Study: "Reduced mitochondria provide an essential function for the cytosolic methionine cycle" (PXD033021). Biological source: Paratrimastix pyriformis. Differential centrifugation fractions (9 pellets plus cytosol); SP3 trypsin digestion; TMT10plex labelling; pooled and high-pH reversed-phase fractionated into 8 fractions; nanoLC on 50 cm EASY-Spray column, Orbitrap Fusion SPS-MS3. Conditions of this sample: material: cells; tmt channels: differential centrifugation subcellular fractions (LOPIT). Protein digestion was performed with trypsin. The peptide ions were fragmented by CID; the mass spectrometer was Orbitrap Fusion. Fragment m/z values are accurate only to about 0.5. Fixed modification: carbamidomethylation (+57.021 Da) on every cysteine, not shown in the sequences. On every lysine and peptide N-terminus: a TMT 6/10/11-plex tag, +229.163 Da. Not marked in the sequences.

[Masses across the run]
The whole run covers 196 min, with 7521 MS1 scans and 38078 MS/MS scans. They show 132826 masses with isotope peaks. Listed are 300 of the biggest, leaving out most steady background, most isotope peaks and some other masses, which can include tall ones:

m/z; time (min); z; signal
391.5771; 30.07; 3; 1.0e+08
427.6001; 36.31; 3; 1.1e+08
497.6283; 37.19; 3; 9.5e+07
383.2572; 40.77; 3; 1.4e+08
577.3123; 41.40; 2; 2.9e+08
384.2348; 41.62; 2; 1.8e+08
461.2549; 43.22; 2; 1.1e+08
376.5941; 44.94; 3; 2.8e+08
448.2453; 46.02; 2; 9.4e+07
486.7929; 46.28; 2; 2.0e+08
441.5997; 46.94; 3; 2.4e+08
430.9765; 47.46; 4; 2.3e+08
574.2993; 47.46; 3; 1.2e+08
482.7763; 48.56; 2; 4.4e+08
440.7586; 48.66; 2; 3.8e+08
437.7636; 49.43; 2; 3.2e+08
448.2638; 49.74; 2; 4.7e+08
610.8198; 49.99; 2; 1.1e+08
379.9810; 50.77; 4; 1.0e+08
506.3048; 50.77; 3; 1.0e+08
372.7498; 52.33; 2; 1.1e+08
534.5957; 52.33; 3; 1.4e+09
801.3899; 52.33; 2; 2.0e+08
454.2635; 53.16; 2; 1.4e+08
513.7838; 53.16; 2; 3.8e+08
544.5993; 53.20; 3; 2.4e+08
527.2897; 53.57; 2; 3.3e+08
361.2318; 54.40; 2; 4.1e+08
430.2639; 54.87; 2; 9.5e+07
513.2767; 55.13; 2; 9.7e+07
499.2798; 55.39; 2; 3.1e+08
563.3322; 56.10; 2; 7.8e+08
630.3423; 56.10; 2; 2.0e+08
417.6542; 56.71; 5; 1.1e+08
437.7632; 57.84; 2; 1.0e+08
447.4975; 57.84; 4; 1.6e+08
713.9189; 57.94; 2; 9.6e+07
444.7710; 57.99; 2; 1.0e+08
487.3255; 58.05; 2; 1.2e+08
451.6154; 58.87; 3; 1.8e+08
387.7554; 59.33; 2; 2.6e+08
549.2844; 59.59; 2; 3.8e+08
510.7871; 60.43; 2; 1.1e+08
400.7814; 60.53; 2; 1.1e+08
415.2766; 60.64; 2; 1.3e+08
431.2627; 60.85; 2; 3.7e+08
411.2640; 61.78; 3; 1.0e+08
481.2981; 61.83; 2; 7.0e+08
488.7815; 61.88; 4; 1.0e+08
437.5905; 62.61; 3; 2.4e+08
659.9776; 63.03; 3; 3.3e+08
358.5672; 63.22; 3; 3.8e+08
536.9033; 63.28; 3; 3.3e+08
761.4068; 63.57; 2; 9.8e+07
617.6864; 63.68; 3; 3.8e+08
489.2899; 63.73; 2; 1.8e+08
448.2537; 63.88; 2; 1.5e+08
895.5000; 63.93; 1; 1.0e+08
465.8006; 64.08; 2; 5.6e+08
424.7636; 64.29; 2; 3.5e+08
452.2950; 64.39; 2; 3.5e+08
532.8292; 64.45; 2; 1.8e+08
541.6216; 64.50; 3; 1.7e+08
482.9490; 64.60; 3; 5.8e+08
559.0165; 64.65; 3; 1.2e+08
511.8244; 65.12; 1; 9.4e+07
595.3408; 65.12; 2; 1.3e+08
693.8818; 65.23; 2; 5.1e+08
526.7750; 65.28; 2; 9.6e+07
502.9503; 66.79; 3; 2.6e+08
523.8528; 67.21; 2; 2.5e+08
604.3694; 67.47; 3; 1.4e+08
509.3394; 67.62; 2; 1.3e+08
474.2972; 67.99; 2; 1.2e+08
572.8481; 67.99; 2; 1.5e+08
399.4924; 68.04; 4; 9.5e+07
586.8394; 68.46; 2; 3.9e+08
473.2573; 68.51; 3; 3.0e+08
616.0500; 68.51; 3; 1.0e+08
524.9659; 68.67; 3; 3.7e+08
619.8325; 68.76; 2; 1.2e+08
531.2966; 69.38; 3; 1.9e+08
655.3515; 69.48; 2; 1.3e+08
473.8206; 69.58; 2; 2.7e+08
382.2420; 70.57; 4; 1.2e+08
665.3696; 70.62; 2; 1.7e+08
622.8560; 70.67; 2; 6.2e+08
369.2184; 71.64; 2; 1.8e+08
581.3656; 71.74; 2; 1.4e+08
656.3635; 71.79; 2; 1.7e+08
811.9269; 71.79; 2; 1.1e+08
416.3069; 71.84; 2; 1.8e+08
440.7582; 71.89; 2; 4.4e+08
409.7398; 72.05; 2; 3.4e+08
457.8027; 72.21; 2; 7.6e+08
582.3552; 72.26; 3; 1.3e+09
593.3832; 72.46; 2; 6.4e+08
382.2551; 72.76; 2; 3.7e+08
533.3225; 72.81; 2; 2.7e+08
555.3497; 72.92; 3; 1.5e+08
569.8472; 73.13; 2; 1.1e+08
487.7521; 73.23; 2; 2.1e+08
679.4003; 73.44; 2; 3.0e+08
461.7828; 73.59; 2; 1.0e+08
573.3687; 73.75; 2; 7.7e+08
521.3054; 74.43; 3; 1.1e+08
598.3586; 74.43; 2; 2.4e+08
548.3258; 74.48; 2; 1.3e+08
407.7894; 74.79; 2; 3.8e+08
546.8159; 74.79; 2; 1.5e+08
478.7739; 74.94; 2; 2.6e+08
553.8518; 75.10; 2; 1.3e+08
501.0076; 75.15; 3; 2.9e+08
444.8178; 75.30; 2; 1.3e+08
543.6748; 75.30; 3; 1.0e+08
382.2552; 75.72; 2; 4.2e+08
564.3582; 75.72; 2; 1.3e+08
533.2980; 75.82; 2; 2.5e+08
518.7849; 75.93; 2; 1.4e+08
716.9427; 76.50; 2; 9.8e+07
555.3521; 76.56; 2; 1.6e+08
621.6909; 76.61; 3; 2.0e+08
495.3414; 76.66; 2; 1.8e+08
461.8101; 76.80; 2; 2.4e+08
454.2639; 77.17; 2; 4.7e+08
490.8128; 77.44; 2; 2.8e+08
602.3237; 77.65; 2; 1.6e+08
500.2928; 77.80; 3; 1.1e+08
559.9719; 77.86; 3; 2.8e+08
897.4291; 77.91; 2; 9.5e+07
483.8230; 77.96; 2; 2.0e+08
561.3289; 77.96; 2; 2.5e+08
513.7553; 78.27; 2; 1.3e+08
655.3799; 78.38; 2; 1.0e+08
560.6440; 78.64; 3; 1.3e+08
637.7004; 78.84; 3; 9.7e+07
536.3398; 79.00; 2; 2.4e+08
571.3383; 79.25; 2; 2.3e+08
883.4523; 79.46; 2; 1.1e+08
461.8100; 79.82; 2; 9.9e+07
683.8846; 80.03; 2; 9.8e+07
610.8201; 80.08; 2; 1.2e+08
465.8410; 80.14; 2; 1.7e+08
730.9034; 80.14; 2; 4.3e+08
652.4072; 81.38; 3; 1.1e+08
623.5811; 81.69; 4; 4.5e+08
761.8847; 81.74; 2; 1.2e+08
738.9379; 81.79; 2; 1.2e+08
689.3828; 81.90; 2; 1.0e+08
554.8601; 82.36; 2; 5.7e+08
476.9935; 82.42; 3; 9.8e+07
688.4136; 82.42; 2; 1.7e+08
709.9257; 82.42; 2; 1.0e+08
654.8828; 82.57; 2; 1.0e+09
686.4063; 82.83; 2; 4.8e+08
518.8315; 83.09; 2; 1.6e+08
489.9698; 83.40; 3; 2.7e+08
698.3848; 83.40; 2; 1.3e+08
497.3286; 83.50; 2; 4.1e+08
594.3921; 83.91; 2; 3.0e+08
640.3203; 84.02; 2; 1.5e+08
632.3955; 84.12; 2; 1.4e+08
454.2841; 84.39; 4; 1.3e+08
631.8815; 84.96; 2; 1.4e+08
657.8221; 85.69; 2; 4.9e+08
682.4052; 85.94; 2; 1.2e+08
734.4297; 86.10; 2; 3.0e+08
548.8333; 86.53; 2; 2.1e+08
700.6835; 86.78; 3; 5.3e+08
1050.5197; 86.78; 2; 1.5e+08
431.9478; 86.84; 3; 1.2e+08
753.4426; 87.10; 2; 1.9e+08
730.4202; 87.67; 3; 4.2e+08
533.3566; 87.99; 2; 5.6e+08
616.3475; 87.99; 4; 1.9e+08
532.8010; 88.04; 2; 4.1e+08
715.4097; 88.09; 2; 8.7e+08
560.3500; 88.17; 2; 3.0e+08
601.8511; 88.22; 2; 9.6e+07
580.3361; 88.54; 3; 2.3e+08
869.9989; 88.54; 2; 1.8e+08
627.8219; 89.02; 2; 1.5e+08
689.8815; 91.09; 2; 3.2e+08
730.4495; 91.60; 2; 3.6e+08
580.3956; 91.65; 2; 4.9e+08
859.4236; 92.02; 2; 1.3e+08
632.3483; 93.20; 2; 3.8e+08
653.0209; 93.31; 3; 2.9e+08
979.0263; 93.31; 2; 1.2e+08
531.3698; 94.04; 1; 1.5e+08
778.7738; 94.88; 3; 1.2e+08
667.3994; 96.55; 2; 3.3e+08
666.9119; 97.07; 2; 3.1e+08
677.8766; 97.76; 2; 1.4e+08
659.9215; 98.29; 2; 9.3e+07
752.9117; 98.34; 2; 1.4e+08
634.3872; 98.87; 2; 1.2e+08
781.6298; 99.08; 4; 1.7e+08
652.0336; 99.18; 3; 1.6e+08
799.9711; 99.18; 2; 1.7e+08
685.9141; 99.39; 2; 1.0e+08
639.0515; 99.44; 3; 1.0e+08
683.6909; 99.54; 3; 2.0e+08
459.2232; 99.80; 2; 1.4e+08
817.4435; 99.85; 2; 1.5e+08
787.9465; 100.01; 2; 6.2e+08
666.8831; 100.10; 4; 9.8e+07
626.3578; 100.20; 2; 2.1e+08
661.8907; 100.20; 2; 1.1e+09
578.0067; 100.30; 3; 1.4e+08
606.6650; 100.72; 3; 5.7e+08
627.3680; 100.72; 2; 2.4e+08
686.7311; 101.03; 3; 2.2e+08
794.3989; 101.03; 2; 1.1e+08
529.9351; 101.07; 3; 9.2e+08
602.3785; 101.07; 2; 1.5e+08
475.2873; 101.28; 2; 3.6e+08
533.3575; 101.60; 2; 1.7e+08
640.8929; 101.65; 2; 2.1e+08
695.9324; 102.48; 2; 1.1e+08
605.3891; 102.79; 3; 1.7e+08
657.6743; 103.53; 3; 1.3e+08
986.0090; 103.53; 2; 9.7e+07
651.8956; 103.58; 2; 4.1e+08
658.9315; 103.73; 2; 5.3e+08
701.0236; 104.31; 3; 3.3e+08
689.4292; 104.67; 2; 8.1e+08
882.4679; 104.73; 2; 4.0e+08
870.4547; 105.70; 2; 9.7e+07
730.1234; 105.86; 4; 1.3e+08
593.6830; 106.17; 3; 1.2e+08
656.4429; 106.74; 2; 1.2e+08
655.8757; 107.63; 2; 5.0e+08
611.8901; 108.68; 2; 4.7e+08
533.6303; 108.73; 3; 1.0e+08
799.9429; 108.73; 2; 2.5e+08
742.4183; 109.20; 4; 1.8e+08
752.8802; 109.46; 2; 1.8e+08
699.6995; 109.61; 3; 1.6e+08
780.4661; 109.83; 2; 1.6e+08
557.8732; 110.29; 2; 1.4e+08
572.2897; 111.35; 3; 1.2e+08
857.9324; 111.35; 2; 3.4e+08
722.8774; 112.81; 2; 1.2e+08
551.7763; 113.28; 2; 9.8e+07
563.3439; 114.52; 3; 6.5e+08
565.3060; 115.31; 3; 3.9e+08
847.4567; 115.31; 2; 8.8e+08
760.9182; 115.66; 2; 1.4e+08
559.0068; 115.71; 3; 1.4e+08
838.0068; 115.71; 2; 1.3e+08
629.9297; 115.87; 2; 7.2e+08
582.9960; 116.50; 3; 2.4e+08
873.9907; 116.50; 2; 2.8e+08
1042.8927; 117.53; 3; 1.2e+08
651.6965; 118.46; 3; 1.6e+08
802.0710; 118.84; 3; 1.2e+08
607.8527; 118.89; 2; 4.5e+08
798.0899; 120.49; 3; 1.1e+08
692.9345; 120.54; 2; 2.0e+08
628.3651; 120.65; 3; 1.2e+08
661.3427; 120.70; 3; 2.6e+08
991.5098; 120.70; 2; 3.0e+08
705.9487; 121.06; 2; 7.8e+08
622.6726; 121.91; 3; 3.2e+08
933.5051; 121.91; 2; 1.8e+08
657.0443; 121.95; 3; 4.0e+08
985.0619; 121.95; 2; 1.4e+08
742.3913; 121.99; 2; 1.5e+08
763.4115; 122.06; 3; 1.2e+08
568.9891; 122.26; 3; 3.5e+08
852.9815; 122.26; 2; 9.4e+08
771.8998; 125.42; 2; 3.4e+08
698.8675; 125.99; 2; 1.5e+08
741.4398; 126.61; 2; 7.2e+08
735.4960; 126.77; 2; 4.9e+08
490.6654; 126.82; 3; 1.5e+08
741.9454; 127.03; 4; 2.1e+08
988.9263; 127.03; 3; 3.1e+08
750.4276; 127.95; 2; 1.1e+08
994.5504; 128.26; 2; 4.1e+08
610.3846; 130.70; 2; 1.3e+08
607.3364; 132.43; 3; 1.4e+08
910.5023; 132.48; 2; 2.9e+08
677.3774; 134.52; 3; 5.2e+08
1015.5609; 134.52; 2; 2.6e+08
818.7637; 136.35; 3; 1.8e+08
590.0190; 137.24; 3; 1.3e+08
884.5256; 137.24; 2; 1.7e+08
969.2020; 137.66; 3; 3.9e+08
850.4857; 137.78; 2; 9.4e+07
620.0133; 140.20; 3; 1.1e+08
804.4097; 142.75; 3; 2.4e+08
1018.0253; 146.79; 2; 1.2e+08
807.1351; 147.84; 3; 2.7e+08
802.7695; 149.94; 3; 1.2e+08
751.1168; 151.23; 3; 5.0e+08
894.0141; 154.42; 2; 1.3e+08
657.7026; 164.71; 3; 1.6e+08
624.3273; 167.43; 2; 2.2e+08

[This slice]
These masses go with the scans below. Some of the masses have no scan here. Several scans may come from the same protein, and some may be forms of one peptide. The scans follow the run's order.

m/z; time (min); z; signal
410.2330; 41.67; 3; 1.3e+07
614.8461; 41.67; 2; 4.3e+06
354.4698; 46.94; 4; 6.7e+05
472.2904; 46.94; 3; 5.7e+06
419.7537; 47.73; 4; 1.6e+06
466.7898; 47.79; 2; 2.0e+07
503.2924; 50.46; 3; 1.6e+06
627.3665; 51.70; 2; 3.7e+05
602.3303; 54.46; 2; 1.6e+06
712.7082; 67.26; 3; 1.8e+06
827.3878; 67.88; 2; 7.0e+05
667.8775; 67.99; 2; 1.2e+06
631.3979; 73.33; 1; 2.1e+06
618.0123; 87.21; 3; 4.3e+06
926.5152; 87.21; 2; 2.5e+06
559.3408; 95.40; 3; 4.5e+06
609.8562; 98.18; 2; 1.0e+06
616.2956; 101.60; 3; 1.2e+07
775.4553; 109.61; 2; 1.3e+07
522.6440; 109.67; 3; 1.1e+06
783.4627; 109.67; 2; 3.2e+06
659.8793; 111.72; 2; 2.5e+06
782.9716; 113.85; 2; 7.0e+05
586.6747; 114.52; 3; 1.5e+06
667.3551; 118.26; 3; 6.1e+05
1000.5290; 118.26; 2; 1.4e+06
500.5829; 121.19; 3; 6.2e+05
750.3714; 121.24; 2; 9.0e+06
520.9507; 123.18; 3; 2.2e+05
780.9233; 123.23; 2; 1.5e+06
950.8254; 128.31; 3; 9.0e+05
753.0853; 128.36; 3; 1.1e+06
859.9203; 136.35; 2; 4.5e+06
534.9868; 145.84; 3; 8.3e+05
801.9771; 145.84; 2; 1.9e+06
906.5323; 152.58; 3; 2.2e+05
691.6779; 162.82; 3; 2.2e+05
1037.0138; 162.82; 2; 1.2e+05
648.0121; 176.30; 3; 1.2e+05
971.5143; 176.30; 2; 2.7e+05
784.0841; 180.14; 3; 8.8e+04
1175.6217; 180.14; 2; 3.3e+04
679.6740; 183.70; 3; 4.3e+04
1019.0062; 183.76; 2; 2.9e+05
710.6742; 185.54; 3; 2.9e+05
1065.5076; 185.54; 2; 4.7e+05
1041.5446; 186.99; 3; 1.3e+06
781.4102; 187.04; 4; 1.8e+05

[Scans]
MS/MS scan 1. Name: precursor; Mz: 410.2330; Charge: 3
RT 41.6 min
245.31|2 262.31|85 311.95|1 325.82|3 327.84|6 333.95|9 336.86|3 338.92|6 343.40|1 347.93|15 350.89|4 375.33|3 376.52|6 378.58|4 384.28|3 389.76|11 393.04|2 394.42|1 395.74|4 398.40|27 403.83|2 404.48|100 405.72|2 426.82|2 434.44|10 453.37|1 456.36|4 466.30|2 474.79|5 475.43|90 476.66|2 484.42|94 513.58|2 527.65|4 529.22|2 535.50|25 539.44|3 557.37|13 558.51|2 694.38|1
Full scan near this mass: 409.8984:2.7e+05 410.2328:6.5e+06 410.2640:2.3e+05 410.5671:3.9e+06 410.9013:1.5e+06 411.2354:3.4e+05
Ions assigned:
404.48: precursor-H2O³⁺
484.42: b7²⁺
475.43: b7-H2O²⁺
262.31: y2
398.40: b5²⁺
535.50: y5
347.93: b4²⁺
557.37: b3
434.44: y4
456.36: b2
539.44: b3-H2O
336.86: y6²⁺
558.51: b3 M+1
Peptide matches: {"LITHTGDSR": 0.99}
Protein: Class I SAM-dependent methyltransferase (PAPYR_8574, A0ABQ8UD19)

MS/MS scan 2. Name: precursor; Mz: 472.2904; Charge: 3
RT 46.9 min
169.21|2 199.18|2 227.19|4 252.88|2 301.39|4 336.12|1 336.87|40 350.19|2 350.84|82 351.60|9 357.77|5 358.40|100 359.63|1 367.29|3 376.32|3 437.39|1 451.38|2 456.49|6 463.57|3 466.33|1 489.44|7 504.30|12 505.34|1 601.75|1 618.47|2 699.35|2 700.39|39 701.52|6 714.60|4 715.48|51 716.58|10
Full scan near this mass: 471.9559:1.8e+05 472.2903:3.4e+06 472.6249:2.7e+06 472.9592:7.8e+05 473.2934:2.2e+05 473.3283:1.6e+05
Ions assigned:
358.40: y4²⁺
350.84: b4²⁺
715.48: y4
700.39: b4
504.30: b2
716.58: y4 M+1
489.44: y2
456.49: y6²⁺
701.52: b4 M+1
301.39: b3²⁺
367.29: b1
376.32: y1
252.88: b2²⁺
618.47: y3
505.34: b2 M+1
Peptide matches: {"HHPVPELK": 0.99}
Protein: Acetyltransferase (PAPYR_2713, A0ABQ8URC8)

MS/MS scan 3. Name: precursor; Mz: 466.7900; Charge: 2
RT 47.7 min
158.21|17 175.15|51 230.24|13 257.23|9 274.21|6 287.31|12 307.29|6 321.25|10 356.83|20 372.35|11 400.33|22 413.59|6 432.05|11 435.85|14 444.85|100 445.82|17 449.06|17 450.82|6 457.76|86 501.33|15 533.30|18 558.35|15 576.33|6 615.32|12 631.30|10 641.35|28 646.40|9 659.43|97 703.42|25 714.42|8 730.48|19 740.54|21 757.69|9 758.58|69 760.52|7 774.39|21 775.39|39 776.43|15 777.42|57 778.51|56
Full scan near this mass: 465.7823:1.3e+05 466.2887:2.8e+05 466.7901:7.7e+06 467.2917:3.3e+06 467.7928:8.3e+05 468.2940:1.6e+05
Ions assigned:
659.43: b5
457.76: precursor-H2O²⁺
758.58: b6
175.15: y1
641.35: b5-H2O
400.33: b2
740.54: b6-H2O
730.48: a6
533.30: y5
158.21: y1-NH3
558.35: b4
501.33: b3
287.31: b1
372.35: a2
257.23: y2-NH3
646.40: y6
274.21: y2
Peptide matches: {"GLTGTVR": 0.70, "GITGTVR": 0.30}
Protein: non-specific serine/threonine protein kinase (PAPYR_1119, A0ABQ8UTM3)

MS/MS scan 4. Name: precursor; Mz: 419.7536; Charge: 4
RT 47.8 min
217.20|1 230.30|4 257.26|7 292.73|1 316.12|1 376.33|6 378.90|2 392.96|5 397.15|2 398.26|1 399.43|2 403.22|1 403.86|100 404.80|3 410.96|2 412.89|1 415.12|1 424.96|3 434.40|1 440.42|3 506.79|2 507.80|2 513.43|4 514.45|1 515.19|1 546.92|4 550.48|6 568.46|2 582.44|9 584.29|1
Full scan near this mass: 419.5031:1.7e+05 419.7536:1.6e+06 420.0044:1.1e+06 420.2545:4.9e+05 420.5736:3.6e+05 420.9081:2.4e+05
Ions assigned:
582.44: b6²⁺
257.26: y2²⁺
376.33: y1
546.92: b5²⁺
513.43: y2
424.96: b3²⁺
514.45: y2 M+1
Peptide matches: {"NM(ox)KPFAHK": 0.99}
Protein: Class I SAM-dependent methyltransferase (PAPYR_8574, A0ABQ8UD19)

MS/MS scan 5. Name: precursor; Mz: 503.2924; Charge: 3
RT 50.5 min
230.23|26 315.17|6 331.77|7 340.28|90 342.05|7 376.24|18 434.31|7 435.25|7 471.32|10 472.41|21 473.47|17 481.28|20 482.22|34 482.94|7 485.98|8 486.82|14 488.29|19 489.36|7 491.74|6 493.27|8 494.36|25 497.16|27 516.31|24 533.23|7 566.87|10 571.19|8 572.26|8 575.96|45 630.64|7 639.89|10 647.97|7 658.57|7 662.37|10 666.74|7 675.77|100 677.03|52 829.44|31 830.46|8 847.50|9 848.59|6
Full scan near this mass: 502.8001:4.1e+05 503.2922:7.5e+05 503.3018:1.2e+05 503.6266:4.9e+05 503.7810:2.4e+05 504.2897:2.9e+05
Ions assigned: none
Peptide matches: unidentified

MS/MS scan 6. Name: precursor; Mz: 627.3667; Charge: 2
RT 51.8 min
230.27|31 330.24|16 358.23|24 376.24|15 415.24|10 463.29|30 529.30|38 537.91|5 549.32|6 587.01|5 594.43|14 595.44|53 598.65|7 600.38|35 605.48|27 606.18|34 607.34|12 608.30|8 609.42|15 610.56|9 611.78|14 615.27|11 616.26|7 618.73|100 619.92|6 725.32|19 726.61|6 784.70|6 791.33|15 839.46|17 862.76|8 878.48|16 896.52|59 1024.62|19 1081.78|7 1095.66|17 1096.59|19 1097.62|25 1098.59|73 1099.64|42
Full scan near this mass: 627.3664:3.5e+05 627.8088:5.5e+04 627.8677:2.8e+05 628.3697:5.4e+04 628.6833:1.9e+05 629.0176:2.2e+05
Ions assigned:
618.73: precursor-H2O²⁺
896.52: y6
529.30: b3
463.29: y2
358.23: b1
725.32: y4
839.46: y5
330.24: a1
878.48: b6
609.42: y3-NH3
791.33: b5
376.24: y1
415.24: b2
Peptide matches: {"QGNVYSK": 0.98}
Protein: non-specific serine/threonine protein kinase (PAPYR_1119, A0ABQ8UTM3)

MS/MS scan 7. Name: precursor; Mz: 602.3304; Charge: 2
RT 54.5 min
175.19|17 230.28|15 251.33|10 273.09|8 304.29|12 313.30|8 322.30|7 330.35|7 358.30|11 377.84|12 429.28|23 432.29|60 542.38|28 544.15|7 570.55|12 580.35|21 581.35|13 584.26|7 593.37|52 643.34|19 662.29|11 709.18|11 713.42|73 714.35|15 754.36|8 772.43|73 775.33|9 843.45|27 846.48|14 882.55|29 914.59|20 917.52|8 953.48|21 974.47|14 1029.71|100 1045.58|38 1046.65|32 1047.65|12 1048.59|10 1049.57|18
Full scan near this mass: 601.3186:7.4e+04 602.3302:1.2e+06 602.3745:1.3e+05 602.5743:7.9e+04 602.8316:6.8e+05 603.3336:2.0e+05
Ions assigned:
1029.71: b9
772.43: b6
432.29: y4
593.37: precursor-H2O²⁺
542.38: b4
843.45: b7
429.28: b3
914.59: b8
643.34: b5
175.19: y1
846.48: y8
358.30: b2
662.29: y6
775.33: y7
917.52: y9
273.09: y2-NH3
330.35: a2
544.15: y5-NH3
Peptide matches: {"GAALTEAADR": 0.99}
Protein: Cathepsin D (PAPYR_3404, A0ABQ8US88)

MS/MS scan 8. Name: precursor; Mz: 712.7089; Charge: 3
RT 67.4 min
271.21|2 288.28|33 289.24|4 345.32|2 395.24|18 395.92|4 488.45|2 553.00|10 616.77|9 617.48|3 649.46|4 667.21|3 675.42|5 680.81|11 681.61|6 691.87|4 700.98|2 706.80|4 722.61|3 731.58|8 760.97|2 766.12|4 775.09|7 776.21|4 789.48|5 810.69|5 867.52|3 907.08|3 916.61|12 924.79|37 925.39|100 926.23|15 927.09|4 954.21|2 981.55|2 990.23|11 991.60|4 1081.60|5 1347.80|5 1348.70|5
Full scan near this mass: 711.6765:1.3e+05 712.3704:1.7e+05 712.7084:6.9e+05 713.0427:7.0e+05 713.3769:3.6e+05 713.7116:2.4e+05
Ions assigned:
925.39: b13²⁺
288.28: y2
395.24: b3²⁺
680.81: b7²⁺
553.00: b5²⁺
616.77: b6²⁺
731.58: b8²⁺
775.09: b9²⁺
789.48: b3
1347.80: y12
810.69: b10²⁺
1348.70: y12 M+1
675.42: y7
766.12: b9-H2O²⁺
867.52: b12²⁺
981.55: b14²⁺
271.21: y2-NH3
488.45: b4²⁺
Peptide matches: {"SKDWEQQTSAGGDLR": 0.99}
Protein: Uncharacterized protein (PAPYR_2376, A0ABQ8UX25)

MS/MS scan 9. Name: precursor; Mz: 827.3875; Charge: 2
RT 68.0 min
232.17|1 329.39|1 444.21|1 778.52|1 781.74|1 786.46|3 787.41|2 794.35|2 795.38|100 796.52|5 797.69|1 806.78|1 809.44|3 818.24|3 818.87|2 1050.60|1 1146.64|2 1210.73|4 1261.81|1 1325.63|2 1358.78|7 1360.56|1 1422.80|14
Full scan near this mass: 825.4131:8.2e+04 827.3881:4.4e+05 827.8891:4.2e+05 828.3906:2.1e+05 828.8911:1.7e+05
Ions assigned:
1422.80: b11
1210.73: b9
818.24: precursor-H2O²⁺
1325.63: y12
444.21: y4
232.17: y2
1050.60: b8
Peptide matches: {"VGGQAM(ox)NFCPN(deam)GR": 0.75}
Protein: Cathepsin D (PAPYR_3404, A0ABQ8US88), if the peptide is right

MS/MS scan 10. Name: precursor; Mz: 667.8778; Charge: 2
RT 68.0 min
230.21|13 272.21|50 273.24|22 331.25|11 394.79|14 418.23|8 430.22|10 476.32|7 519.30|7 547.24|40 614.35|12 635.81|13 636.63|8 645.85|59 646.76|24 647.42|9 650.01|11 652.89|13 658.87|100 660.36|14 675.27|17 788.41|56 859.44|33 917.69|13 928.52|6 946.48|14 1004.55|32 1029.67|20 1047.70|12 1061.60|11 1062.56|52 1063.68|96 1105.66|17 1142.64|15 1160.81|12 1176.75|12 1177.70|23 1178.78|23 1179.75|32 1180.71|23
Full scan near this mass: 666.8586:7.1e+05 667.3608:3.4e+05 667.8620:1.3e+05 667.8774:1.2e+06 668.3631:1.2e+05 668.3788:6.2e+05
Ions assigned:
658.87: precursor-H2O²⁺
788.41: y7
547.24: y5 or b3
859.44: b6
1004.55: y9
675.27: b4
1142.64: b9-H2O
946.48: b7
660.36: y6
394.79: y7²⁺
331.25: b1
647.42: a4
418.23: b2
519.30: a3
476.32: y4
928.52: b7-H2O
Peptide matches: {"TSEQLASTLR": 0.99}
Protein: Ubiquitin conjugation factor E4 core domain-containing protein (PAPYR_2792, A0ABQ8UP63)

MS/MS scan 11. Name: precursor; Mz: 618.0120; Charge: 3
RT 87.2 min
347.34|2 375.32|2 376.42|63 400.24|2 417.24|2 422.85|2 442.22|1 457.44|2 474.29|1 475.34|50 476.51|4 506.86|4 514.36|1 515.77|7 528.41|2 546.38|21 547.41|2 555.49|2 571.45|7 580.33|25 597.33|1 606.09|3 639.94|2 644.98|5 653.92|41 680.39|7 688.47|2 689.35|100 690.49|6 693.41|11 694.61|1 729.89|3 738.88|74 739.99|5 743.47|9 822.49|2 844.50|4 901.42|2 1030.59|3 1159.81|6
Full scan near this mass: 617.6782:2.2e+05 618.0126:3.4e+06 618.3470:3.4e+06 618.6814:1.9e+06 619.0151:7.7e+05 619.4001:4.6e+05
Ions assigned:
689.35: b11²⁺
738.88: b12²⁺
376.42: y1
475.34: y2
653.92: b10²⁺
580.33: b9²⁺
546.38: y3
693.41: y4
743.47: b5
571.45: b9-H2O²⁺
515.77: b8²⁺
680.39: b11-H2O²⁺
644.98: b10-H2O²⁺
506.86: b8-H2O²⁺
844.50: b6
729.89: b12-H2O²⁺
1030.59: b8
457.44: y2-H2O
822.49: y5
547.41: y3 M+1
514.36: b3
694.61: y4 M+1
Peptide matches: {"AVNTQTGEEFAVK": 0.99}
Protein: non-specific serine/threonine protein kinase (PAPYR_1119, A0ABQ8UTM3)

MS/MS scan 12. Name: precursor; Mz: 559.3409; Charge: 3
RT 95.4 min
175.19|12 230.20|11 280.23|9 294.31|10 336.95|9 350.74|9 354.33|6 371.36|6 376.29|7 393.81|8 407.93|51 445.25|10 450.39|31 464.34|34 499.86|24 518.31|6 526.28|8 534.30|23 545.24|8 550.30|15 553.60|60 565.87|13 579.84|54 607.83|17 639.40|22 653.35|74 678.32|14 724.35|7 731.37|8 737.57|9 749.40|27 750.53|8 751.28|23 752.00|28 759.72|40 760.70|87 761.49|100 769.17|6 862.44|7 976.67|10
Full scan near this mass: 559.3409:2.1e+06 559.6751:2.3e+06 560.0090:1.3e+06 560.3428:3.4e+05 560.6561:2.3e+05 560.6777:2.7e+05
Ions assigned:
653.35: b7²⁺
553.60: precursor-H2O³⁺
579.84: b6²⁺
407.93: b3²⁺
464.34: b4²⁺
749.40: y6
499.86: b5²⁺
678.32: y5
175.19: y1
294.31: b1²⁺
976.67: y8
350.74: b2²⁺
750.53: y6 M+1
545.24: y9²⁺
862.44: y7
518.31: y4
354.33: y3-NH3
371.36: y3
Peptide matches: {"KLNIACFPVR": 0.99}
Protein: Acetyltransferase (PAPYR_2713, A0ABQ8URC8)

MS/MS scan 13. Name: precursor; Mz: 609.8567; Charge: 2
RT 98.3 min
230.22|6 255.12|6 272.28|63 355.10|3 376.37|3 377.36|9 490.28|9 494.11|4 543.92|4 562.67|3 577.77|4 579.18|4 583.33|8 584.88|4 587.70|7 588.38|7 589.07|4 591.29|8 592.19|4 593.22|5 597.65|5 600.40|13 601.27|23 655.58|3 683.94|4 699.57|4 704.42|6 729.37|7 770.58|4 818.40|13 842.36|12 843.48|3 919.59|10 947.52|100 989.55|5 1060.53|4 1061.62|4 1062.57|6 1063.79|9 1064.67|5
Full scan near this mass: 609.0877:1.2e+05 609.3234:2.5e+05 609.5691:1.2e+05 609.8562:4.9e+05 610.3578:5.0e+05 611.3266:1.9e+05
Ions assigned:
947.52: b6
272.28: y2
818.40: b5
842.36: y7
919.59: a6
490.28: b2
377.36: b1
591.29: b3
729.37: y6
255.12: y2-NH3
704.42: b4
592.19: b3 M+1
843.48: y7 M+1
Peptide matches: {"FLTLNEPR": 0.99}
Protein: Ubiquitin conjugation factor E4 core domain-containing protein (PAPYR_2792, A0ABQ8UP63)

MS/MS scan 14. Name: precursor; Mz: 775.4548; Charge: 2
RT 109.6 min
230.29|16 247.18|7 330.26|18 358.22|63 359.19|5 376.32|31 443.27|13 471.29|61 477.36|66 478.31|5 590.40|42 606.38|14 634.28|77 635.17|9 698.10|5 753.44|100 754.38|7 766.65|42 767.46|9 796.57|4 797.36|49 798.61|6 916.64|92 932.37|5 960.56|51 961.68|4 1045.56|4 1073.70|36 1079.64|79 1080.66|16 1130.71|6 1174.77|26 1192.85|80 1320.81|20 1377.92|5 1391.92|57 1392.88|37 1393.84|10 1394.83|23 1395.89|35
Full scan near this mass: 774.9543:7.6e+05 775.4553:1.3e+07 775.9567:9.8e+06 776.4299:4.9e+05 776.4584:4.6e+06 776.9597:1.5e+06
Ions assigned:
753.44: y4
916.64: y5
1192.85: y7
1079.64: y6
634.28: b3
477.36: y2
358.22: b1
471.29: b2
960.56: b5
797.36: b4
766.65: precursor-H2O²⁺
590.40: y3
1073.70: b6
376.32: y1
1174.77: b7
330.26: a1
1080.66: y6 M+1
606.38: a3
443.27: a2
635.17: b3 M+1
754.38: y4 M+1
478.31: y2 M+1
961.68: b5 M+1
1045.56: a6
Peptide matches: {"QLYYYITK": 0.99}
Protein: Class I SAM-dependent methyltransferase (PAPYR_8574, A0ABQ8UD19)

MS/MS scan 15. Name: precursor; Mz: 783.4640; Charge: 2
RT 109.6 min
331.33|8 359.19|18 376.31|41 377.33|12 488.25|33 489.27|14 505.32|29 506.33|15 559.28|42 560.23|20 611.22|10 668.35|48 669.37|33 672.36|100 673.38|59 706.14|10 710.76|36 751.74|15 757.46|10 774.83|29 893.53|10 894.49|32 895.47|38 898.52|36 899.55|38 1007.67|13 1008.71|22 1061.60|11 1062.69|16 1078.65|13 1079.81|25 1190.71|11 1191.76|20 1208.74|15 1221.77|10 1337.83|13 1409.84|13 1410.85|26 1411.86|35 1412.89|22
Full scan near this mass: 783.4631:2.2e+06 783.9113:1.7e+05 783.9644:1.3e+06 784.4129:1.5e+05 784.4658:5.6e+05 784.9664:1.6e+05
Ions assigned:
672.36: b4
668.35: y3
559.28: b3
376.31: y1
898.52: b6
488.25: b2
894.49: y5
505.32: y2
560.23: b3 M+1
359.19: b1
489.27: b2 M+1
1078.65: y7
1007.67: y6
377.33: y1 M+1
1061.60: b7
1190.71: b8 or y8-NH3
757.46: a5
331.33: a1
Peptide matches: {"EEALILYEK": 0.99}
Protein: non-specific serine/threonine protein kinase (PAPYR_1119, A0ABQ8UTM3)

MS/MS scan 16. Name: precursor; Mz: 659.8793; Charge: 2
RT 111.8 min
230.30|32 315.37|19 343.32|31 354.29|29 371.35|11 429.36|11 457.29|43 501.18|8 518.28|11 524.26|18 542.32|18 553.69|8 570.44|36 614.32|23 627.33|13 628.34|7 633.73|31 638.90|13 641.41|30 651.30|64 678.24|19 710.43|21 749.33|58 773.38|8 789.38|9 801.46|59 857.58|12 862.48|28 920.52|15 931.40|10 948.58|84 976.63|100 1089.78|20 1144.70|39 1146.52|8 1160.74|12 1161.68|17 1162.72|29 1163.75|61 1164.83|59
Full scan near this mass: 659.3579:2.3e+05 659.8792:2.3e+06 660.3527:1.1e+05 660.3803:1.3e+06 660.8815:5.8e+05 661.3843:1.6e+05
Relative to scan 12, the neutral mass is about 357.26 Da lighter. Shared peaks include that scan's y3, y4, y5, y6, y7 and y8.
Ions assigned:
976.63: y8
948.58: b6
651.30: precursor-H2O²⁺
801.46: b5
749.33: y6
457.29: b2
1144.70: b8
570.44: b3
343.32: b1
641.41: b4
354.29: y3-NH3
862.48: y7
678.24: y5
315.37: a1
542.32: a3
920.52: a6
429.36: a2
518.28: y4
371.35: y3
773.38: a5
Peptide matches: {"LNIACFPVR": 0.99}
Protein: Acetyltransferase (PAPYR_2713, A0ABQ8URC8)

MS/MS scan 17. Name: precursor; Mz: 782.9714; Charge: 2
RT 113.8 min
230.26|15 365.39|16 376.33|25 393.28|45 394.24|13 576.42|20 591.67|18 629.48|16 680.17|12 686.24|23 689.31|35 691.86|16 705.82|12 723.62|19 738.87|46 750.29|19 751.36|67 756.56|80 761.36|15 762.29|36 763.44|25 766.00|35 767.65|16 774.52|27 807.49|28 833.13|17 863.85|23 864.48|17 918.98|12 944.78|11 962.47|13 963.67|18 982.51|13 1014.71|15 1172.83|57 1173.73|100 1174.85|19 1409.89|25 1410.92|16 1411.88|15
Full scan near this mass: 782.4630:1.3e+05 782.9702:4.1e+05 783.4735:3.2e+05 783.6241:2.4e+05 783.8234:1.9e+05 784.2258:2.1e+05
Ions assigned:
1172.83: y9
393.28: b1
376.33: y1
576.42: y3
365.39: a1
394.24: b1 M+1
962.47: y7
Peptide matches: {"YPLSIGESLK": 0.85}
Protein: Transcription elongation factor Eaf N-terminal domain-containing protein (PAPYR_4323, A0ABQ8UL95)

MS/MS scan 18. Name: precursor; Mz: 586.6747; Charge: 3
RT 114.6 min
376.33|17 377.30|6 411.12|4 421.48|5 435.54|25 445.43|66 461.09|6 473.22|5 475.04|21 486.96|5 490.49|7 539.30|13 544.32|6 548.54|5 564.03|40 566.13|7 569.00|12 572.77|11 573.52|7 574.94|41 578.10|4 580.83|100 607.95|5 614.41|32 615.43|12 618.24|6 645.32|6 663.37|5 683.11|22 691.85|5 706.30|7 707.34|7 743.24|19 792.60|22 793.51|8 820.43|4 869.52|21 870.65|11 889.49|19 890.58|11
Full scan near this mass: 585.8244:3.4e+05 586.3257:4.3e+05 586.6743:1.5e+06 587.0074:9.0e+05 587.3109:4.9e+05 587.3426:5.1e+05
Ions assigned:
580.83: precursor-H2O³⁺
445.43: y8²⁺
564.03: y11-H2O²⁺
614.41: b4
435.54: b7²⁺
792.60: b14²⁺ or y7
475.04: b8-H2O²⁺
869.52: b7
743.24: b13²⁺
889.49: y8
615.43: b4 M+1
870.65: b7 M+1
890.58: y8 M+1
572.77: y11²⁺
645.32: y6
544.32: y5
473.22: y4
Peptide matches: {"LALSPGTPFTAQAVR": 0.90}
Protein: lipoate--protein ligase (PAPYR_4362, A0ABQ8UK84)

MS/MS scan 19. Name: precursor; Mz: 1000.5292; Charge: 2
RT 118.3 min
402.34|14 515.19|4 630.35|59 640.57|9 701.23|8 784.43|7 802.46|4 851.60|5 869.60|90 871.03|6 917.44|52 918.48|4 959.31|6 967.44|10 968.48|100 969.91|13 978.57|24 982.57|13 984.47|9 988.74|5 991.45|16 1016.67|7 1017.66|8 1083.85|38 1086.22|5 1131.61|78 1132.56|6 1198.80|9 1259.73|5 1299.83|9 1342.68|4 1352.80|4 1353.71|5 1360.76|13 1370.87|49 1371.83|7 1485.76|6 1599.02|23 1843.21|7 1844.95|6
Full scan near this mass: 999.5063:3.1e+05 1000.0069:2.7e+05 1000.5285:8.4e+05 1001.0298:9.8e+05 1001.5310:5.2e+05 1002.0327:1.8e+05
Ions assigned:
869.60: y9
1131.61: b9
630.35: b4
917.44: b7
1370.87: y14
1083.85: y11
1599.02: y16
991.45: precursor-H2O²⁺
402.34: b2
1360.76: b12
984.47: y10
1198.80: y12
1299.83: y13
640.57: y6
784.43: b6-H2O
1371.83: y14 M+1
1016.67: b8
1485.76: y15
1132.56: b9 M+1
1259.73: b11
1353.71: y14-NH3
851.60: y9-H2O
988.74: a8
802.46: b6
918.48: b7 M+1
1342.68: b12-H2O
1352.80: y14-H2O
Peptide matches: {"GDLDATDVDGATPLALAR": 0.99}
Protein: PH domain-containing protein (PAPYR_2006, A0ABQ8USC6)

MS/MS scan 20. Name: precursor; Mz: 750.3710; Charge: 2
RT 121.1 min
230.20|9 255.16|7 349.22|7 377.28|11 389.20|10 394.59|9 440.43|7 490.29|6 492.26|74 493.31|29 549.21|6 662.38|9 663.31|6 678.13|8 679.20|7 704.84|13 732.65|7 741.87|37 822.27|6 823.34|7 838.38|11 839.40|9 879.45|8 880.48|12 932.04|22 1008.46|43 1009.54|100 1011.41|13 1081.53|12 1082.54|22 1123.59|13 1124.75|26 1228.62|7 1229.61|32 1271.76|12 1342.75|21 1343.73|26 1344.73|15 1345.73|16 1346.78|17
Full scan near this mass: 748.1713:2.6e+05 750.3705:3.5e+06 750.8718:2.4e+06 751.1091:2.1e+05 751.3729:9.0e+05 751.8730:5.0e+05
Ions assigned:
492.26: b2
1008.46: y9
493.31: b2 M+1
1123.59: y10
1081.53: b8
838.38: y7
377.28: b1
662.38: b4
879.45: b6
1228.62: b9
255.16: y2-NH3
349.22: a1
549.21: b3
490.29: y4
822.27: b5
Peptide matches: {"FDGICGMAFPR": 0.99}
Protein: Cathepsin D (PAPYR_3404, A0ABQ8US88)

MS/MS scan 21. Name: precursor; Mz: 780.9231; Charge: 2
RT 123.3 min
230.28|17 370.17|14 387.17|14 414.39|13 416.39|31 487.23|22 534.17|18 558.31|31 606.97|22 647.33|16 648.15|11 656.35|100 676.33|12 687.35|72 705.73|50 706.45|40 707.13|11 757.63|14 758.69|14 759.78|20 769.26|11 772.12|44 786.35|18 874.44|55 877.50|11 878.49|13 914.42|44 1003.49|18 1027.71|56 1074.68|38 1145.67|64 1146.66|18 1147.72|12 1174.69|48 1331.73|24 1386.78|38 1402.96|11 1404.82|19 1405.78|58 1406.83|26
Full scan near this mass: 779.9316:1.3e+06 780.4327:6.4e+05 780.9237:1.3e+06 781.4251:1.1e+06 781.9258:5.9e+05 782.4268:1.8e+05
Ions assigned:
687.35: b4
1145.67: y10
1027.71: b7
874.44: y7
1174.69: b8
914.42: b6
772.12: precursor-H2O²⁺
1074.68: y9
1386.78: b10
416.39: b1
558.31: b3
487.23: b2
786.35: b5
1146.66: y10 M+1
534.17: y4
1003.49: y8
647.33: y5
370.17: y3-NH3
387.17: y3
Peptide matches: {"WAAEVQIFPDR": 0.99}
Protein: DNA-directed RNA polymerase III subunit (PAPYR_1994, A0ABQ8UQJ8)

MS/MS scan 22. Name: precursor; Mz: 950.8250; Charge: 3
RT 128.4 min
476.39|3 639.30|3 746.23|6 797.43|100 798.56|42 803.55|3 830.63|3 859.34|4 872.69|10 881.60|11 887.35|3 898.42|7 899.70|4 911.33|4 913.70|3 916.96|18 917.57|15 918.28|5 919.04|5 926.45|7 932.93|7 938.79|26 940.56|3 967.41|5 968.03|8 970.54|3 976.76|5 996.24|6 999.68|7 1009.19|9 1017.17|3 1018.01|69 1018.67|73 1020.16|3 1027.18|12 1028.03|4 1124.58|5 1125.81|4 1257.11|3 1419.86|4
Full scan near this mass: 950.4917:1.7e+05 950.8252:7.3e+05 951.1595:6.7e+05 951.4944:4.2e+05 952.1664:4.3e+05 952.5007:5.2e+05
Ions assigned:
797.43: y7
1018.01: b18-H2O²⁺
798.56: y7 M+1
916.96: b16-H2O²⁺
1027.18: b18²⁺
881.60: b15-H2O²⁺ or y8-NH3
999.68: y9
898.42: y8
1124.58: b8
976.76: b17²⁺
1419.86: b11
476.39: b2
639.30: b3
Peptide matches: {"FVYPDDSAPVVASTTATTPPPPSFR as its M+1 isotope": 0.90}
Protein: PH domain-containing protein (PAPYR_2006, A0ABQ8USC6)

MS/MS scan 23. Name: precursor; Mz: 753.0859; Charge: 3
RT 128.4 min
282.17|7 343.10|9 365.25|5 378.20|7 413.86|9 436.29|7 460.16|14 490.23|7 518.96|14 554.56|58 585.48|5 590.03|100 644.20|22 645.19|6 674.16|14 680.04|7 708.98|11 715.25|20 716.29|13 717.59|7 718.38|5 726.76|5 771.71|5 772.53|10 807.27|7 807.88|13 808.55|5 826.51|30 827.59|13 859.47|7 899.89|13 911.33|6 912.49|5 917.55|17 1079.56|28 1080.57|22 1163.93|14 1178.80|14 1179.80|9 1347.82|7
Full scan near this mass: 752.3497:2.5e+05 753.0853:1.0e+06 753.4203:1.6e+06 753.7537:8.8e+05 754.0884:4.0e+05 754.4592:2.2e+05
Ions assigned:
590.03: b12²⁺
554.56: b11²⁺
826.51: b8
1079.56: y12
644.20: y7
1080.57: y12 M+1
715.25: y8
1178.80: b12
518.96: b10²⁺
674.16: b14²⁺
460.16: y5
827.59: b8 M+1
807.88: b17²⁺
899.89: b19²⁺
413.86: b8²⁺
1179.80: b12 M+1
378.20: b7²⁺
645.19: y7 M+1
911.33: y10
808.55: b8-H2O
585.48: b5
Peptide matches: {"AAAAAVAAPIAAPAPVAPSPAASD": 0.90}
Protein: Acetyltransferase (PAPYR_2713, A0ABQ8URC8)

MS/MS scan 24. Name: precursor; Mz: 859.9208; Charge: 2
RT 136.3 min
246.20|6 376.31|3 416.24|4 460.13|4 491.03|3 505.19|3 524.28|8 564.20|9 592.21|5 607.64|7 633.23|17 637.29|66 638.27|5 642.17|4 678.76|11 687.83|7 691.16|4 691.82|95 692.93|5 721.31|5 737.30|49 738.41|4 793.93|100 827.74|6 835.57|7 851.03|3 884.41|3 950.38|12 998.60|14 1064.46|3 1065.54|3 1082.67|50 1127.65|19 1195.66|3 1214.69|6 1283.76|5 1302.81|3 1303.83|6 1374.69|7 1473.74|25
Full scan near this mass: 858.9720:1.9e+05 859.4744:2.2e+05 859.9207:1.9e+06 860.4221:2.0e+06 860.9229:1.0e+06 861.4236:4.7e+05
Ions assigned:
637.29: b3
1082.67: y9
1473.74: b10
1127.65: b7
998.60: b6
524.28: b2
835.57: b5
1374.69: b9
246.20: y2
1214.69: b8
638.27: b3 M+1
721.31: y6
592.21: y5
1065.54: y9-NH3
851.03: precursor-H2O²⁺
884.41: y7
505.19: y4
1195.66: y10
1064.46: y9-H2O
Peptide matches: {"YMIPTYESCVLN": 0.99}
Protein: Parkin coregulated protein (PAPYR_5638, A0ABQ8UMG7)

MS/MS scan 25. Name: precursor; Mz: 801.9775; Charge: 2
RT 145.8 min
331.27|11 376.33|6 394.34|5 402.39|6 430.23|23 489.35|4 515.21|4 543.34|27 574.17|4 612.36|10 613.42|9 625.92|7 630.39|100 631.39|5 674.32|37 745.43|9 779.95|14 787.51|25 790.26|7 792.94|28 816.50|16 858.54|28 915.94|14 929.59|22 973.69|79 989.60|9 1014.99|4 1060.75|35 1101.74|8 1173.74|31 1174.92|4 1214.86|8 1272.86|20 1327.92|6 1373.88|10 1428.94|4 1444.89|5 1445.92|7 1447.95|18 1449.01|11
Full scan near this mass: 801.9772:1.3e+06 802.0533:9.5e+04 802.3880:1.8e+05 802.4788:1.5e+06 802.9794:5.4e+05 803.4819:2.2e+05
Ions assigned:
630.39: y5
973.69: b7
674.32: b4
1060.75: y9
1173.74: y10
858.54: b6
792.94: precursor-H2O²⁺
543.34: b3
787.51: b5
430.23: b2
929.59: y8
1272.86: y11
816.50: y7
331.27: b1
612.36: y5-H2O
745.43: y6
1214.86: b9
1101.74: b8
402.39: a2
1327.92: b10
631.39: y5 M+1
1174.92: y10 M+1
1428.94: b11
Peptide matches: {"TVLMIADQLITR": 0.99}
Protein: non-specific serine/threonine protein kinase (PAPYR_1119, A0ABQ8UTM3)

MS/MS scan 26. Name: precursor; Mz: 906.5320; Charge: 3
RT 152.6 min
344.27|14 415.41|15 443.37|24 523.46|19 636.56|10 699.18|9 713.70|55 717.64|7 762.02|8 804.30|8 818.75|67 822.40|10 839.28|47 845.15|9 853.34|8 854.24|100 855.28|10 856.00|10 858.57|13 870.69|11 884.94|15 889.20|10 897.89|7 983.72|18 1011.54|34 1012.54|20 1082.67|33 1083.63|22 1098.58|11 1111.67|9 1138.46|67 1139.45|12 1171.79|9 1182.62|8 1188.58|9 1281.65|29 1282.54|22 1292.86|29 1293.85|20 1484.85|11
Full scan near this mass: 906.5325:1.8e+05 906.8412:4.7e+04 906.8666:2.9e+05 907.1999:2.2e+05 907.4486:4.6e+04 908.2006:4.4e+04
Ions assigned:
854.24: y10²⁺
1138.46: y15²⁺
818.75: b11²⁺
713.70: b9²⁺
1011.54: b7
1082.67: y6
1292.86: y8
443.37: b2
1083.63: y6 M+1
1012.54: b7 M+1
1293.85: y8 M+1
523.46: y2
415.41: a2
344.27: b1
1098.58: b15²⁺
822.40: y4
636.56: y3
1171.79: b16²⁺
762.02: b10²⁺
804.30: y4-H2O
Peptide matches: {"NVPLGWDGKPIPYWLFK": 0.99}
Protein: non-specific serine/threonine protein kinase (PAPYR_1119, A0ABQ8UTM3)

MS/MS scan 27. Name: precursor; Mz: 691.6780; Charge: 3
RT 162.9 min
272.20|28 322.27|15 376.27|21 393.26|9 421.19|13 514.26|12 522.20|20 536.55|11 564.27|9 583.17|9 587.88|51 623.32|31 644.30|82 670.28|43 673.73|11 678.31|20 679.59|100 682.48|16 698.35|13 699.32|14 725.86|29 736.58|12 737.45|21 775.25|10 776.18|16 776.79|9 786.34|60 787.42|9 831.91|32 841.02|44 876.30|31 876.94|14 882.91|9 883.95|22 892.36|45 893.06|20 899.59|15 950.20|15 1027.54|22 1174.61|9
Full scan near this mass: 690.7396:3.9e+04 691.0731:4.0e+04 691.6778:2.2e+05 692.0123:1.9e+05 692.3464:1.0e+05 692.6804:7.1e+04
Ions assigned:
644.30: b9²⁺
786.34: y6
587.88: b8²⁺
841.02: b12²⁺
831.91: b12-H2O²⁺
623.32: y5
876.30: b13²⁺
725.86: b10²⁺
1027.54: b7
376.27: y3-NH3
522.20: y4
678.31: b4
776.18: b11²⁺
322.27: y2
899.59: y7
950.20: b14²⁺
698.35: y11²⁺
514.26: b7²⁺
393.26: y3
787.42: y6 M+1
1174.61: b8
Peptide matches: {"DYVAYADFLYTEAFR": 0.99}
Protein: Uncharacterized protein (PAPYR_2376, A0ABQ8UX25)

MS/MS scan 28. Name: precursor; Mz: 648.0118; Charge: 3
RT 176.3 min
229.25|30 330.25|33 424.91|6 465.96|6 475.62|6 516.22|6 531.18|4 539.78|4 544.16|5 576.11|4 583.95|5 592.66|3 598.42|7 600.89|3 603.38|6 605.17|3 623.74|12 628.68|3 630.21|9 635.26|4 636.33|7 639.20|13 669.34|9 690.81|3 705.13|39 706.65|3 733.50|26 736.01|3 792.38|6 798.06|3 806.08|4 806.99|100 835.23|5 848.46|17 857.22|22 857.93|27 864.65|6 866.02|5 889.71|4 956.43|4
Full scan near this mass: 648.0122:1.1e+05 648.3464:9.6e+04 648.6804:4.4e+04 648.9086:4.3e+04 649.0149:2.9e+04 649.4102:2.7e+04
Ions assigned:
806.99: b13²⁺
705.13: b11²⁺
330.25: y3
229.25: y2
857.93: b14²⁺
733.50: b12²⁺
848.46: b6 or b14-H2O²⁺
669.34: b10²⁺
864.65: y8
Peptide matches: {"LTSFGITECVAGFTPL": 0.90}
Protein: Cathepsin D (PAPYR_3404, A0ABQ8US88)

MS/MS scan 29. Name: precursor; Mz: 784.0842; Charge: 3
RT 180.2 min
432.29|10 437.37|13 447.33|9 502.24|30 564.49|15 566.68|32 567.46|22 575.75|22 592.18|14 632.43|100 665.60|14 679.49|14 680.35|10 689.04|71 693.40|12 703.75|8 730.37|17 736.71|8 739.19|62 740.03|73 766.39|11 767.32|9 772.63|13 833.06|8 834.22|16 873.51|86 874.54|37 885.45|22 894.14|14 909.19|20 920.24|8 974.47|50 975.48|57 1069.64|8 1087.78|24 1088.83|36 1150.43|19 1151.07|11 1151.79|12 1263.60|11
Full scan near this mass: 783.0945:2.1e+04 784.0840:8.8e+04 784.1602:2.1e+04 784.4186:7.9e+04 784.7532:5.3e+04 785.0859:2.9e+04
Ions assigned:
632.43: b10²⁺
873.51: y7
689.04: b11²⁺
739.19: b12²⁺
974.47: y8
874.54: y7 M+1
1088.83: b18²⁺
566.68: b9-H2O²⁺
1087.78: y9
575.75: b9²⁺
1150.43: b9
730.37: b12-H2O²⁺
564.49: y4
665.60: y11²⁺
894.14: b15²⁺
437.37: y7²⁺
1263.60: b10
1069.64: y9-H2O
920.24: b7
Peptide matches: {"MQADMGGTEILTPLVELFR": 0.90}
Protein: von Willebrand factor type A domain protein (PAPYR_627, A0ABQ8UXY9)

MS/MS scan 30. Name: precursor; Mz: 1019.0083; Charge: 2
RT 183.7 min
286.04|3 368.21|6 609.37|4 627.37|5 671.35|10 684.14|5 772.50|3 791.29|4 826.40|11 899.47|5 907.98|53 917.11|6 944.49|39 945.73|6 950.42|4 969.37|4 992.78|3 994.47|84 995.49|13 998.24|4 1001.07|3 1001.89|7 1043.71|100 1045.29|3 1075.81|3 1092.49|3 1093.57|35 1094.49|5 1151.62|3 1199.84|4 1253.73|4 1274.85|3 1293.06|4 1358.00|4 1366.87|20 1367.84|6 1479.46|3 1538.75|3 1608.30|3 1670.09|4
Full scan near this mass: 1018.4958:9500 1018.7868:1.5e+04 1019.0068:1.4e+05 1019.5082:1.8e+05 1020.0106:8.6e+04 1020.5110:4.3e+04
Ions assigned:
1043.71: b7
994.47: y8
944.49: b6
1093.57: y9
1366.87: b10
995.49: y8 M+1
671.35: y5
368.21: y2
1367.84: b10 M+1
1094.49: y9 M+1
1253.73: b9
1670.09: b13
Peptide matches: {"STDFTYVPLISDTYW": 0.90}
Protein: Cathepsin D (PAPYR_3404, A0ABQ8US88)

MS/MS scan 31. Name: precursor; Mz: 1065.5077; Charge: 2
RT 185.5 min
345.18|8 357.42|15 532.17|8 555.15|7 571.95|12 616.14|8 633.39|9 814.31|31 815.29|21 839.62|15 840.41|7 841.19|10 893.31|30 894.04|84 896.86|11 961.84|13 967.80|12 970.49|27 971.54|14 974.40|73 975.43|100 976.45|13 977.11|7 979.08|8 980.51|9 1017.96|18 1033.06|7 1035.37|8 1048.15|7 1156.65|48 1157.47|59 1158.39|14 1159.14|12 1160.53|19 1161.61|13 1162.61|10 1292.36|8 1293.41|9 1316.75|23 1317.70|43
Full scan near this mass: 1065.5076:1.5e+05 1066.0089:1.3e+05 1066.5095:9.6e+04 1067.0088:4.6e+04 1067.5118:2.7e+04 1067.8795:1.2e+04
Ions assigned:
974.40: y7
1156.65: b8
814.31: y6
970.49: b7
1316.75: b9
1160.53: y8
839.62: b6
971.54: b7 M+1
1161.61: y8 M+1
345.18: y2 or b1
555.15: b3
Peptide matches: {"DPIGNIMWCPMQLYY": 0.90}
Protein: Class I SAM-dependent methyltransferase (PAPYR_8574, A0ABQ8UD19)

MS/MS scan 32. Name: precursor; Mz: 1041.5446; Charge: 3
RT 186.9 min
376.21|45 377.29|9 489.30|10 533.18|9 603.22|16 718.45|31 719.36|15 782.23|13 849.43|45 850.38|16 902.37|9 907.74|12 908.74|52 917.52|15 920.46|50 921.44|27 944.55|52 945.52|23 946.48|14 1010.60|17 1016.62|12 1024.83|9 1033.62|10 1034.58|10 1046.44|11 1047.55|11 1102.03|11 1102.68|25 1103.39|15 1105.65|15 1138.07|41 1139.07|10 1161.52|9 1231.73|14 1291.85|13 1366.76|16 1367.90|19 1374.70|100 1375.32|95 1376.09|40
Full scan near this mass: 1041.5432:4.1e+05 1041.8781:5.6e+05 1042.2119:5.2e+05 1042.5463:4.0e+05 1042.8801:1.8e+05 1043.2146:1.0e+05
Ions assigned:
944.55: b6
920.46: y6
849.43: y5
376.21: y1
1138.07: b18²⁺
718.45: y4
921.44: y6 M+1
945.52: b6 M+1
850.38: y5 M+1
603.22: y3
1366.76: b10
719.36: y4 M+1
1016.62: y7-NH3
1102.03: b17²⁺
1033.62: y7
489.30: y2
377.29: y1 M+1
533.18: b3
902.37: y6-H2O
Peptide matches: {"STDFTYVPLISDTYWAIAMDNIK": 0.90}
Protein: Cathepsin D (PAPYR_3404, A0ABQ8US88)

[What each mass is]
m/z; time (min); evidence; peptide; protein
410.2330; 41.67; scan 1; LITHTGDSR; Class I SAM-dependent methyltransferase (A0ABQ8UD19)
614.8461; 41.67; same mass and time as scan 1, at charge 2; LITHTGDSR; Class I SAM-dependent methyltransferase (A0ABQ8UD19)
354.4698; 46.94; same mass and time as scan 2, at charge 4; HHPVPELK; Acetyltransferase (A0ABQ8URC8)
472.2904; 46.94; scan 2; HHPVPELK; Acetyltransferase (A0ABQ8URC8)
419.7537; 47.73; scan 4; NM(ox)KPFAHK; Class I SAM-dependent methyltransferase (A0ABQ8UD19)
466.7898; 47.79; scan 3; GLTGTVR (I or L uncertain); non-specific serine/threonine protein kinase (A0ABQ8UTM3)
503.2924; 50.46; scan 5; unknown; -
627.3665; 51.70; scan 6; QGNVYSK; non-specific serine/threonine protein kinase (A0ABQ8UTM3)
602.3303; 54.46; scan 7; GAALTEAADR; Cathepsin D (A0ABQ8US88)
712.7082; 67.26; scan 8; SKDWEQQTSAGGDLR; Uncharacterized protein (A0ABQ8UX25)
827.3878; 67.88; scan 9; VGGQAM(ox)NFCPN(deam)GR (uncertain); Cathepsin D (A0ABQ8US88), if the peptide is right
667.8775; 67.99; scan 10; TSEQLASTLR; Ubiquitin conjugation factor E4 core domain-containing protein (A0ABQ8UP63)
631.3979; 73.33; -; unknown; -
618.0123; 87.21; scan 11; AVNTQTGEEFAVK; non-specific serine/threonine protein kinase (A0ABQ8UTM3)
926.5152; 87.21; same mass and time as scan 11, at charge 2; AVNTQTGEEFAVK; non-specific serine/threonine protein kinase (A0ABQ8UTM3)
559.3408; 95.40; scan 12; KLNIACFPVR; Acetyltransferase (A0ABQ8URC8)
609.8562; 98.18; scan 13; FLTLNEPR; Ubiquitin conjugation factor E4 core domain-containing protein (A0ABQ8UP63)
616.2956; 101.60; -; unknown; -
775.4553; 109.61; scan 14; QLYYYITK; Class I SAM-dependent methyltransferase (A0ABQ8UD19)
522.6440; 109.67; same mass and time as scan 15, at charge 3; EEALILYEK; non-specific serine/threonine protein kinase (A0ABQ8UTM3)
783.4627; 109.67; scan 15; EEALILYEK; non-specific serine/threonine protein kinase (A0ABQ8UTM3)
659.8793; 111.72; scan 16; LNIACFPVR; Acetyltransferase (A0ABQ8URC8)
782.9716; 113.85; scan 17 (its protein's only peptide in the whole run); YPLSIGESLK; Transcription elongation factor Eaf N-terminal domain-containing protein (A0ABQ8UL95) (rests on one peptide)
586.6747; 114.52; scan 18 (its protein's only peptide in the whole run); LALSPGTPFTAQAVR; lipoate--protein ligase (A0ABQ8UK84) (rests on one peptide)
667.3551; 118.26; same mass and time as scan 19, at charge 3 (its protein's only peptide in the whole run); GDLDATDVDGATPLALAR; PH domain-containing protein (A0ABQ8USC6) (rests on one peptide)
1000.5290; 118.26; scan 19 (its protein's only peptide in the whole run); GDLDATDVDGATPLALAR; PH domain-containing protein (A0ABQ8USC6) (rests on one peptide)
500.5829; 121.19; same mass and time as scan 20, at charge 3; FDGICGMAFPR; Cathepsin D (A0ABQ8US88)
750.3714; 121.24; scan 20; FDGICGMAFPR; Cathepsin D (A0ABQ8US88)
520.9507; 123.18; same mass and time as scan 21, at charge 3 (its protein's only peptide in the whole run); WAAEVQIFPDR; DNA-directed RNA polymerase III subunit (A0ABQ8UQJ8) (rests on one peptide)
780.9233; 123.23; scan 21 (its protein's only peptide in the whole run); WAAEVQIFPDR; DNA-directed RNA polymerase III subunit (A0ABQ8UQJ8) (rests on one peptide)
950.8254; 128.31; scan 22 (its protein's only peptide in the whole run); FVYPDDSAPVVASTTATTPPPPSFR as its M+1 isotope; PH domain-containing protein (A0ABQ8USC6) (rests on one peptide)
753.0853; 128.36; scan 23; AAAAAVAAPIAAPAPVAPSPAASD; Acetyltransferase (A0ABQ8URC8)
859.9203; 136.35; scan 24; YMIPTYESCVLN; Parkin coregulated protein (A0ABQ8UMG7)
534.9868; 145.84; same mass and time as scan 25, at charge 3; TVLMIADQLITR; non-specific serine/threonine protein kinase (A0ABQ8UTM3)
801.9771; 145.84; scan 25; TVLMIADQLITR; non-specific serine/threonine protein kinase (A0ABQ8UTM3)
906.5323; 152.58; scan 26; NVPLGWDGKPIPYWLFK; non-specific serine/threonine protein kinase (A0ABQ8UTM3)
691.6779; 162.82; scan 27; DYVAYADFLYTEAFR; Uncharacterized protein (A0ABQ8UX25)
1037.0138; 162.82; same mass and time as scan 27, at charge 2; DYVAYADFLYTEAFR; Uncharacterized protein (A0ABQ8UX25)
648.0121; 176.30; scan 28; LTSFGITECVAGFTPL; Cathepsin D (A0ABQ8US88)
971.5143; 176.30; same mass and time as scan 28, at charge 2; LTSFGITECVAGFTPL; Cathepsin D (A0ABQ8US88)
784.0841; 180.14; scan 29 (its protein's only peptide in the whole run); MQADMGGTEILTPLVELFR; von Willebrand factor type A domain protein (A0ABQ8UXY9) (rests on one peptide)
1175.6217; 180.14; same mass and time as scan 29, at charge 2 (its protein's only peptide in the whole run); MQADMGGTEILTPLVELFR; von Willebrand factor type A domain protein (A0ABQ8UXY9) (rests on one peptide)
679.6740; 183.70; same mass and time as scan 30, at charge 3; STDFTYVPLISDTYW; Cathepsin D (A0ABQ8US88)
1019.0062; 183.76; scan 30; STDFTYVPLISDTYW; Cathepsin D (A0ABQ8US88)
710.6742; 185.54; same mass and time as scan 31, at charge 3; DPIGNIMWCPMQLYY; Class I SAM-dependent methyltransferase (A0ABQ8UD19)
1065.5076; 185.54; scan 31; DPIGNIMWCPMQLYY; Class I SAM-dependent methyltransferase (A0ABQ8UD19)
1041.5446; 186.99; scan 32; STDFTYVPLISDTYWAIAMDNIK; Cathepsin D (A0ABQ8US88)
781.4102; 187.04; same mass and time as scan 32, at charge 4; STDFTYVPLISDTYWAIAMDNIK; Cathepsin D (A0ABQ8US88)

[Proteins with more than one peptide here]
- Scans 1, 4, 14 and 31: 4 peptides of Class I SAM-dependent methyltransferase (PAPYR_8574, A0ABQ8UD19). These scans cover residues 119-137, 192-200 and 232-239 of its 295 residues.
- Scans 2, 12, 16 and 23: 4 peptides of Acetyltransferase (PAPYR_2713, A0ABQ8URC8). These scans cover residues 20-27, 44-53 and 182-205 of its 205 residues.
- Scans 3, 6, 11, 15, 25 and 26: 6 peptides of non-specific serine/threonine protein kinase (PAPYR_1119, A0ABQ8UTM3). These scans cover residues 58-70, 137-148, 205-211, 992-1008, 1063-1071 and 1093-1099 of its 1114 residues.
- Scans 7, 20, 28, 30 and 32: 5 peptides of Cathepsin D (PAPYR_3404, A0ABQ8US88). These scans cover residues 1054-1063, 1462-1472, 1518-1540 and 1614-1629 of its 1668 residues. Scan 9 may belong here too.
- Scans 8 and 27: 2 peptides of Uncharacterized protein (PAPYR_2376, A0ABQ8UX25). These scans cover residues 1273-1287 and 1361-1375 of its 2554 residues.
- Scans 10 and 13: 2 peptides of Ubiquitin conjugation factor E4 core domain-containing protein (PAPYR_2792, A0ABQ8UP63). These scans cover residues 288-297 and 328-335 of its 396 residues.
- Scans 19 and 22: 2 peptides of PH domain-containing protein (PAPYR_2006, A0ABQ8USC6). These scans cover residues 435-452 and 806-830 of its 1171 residues.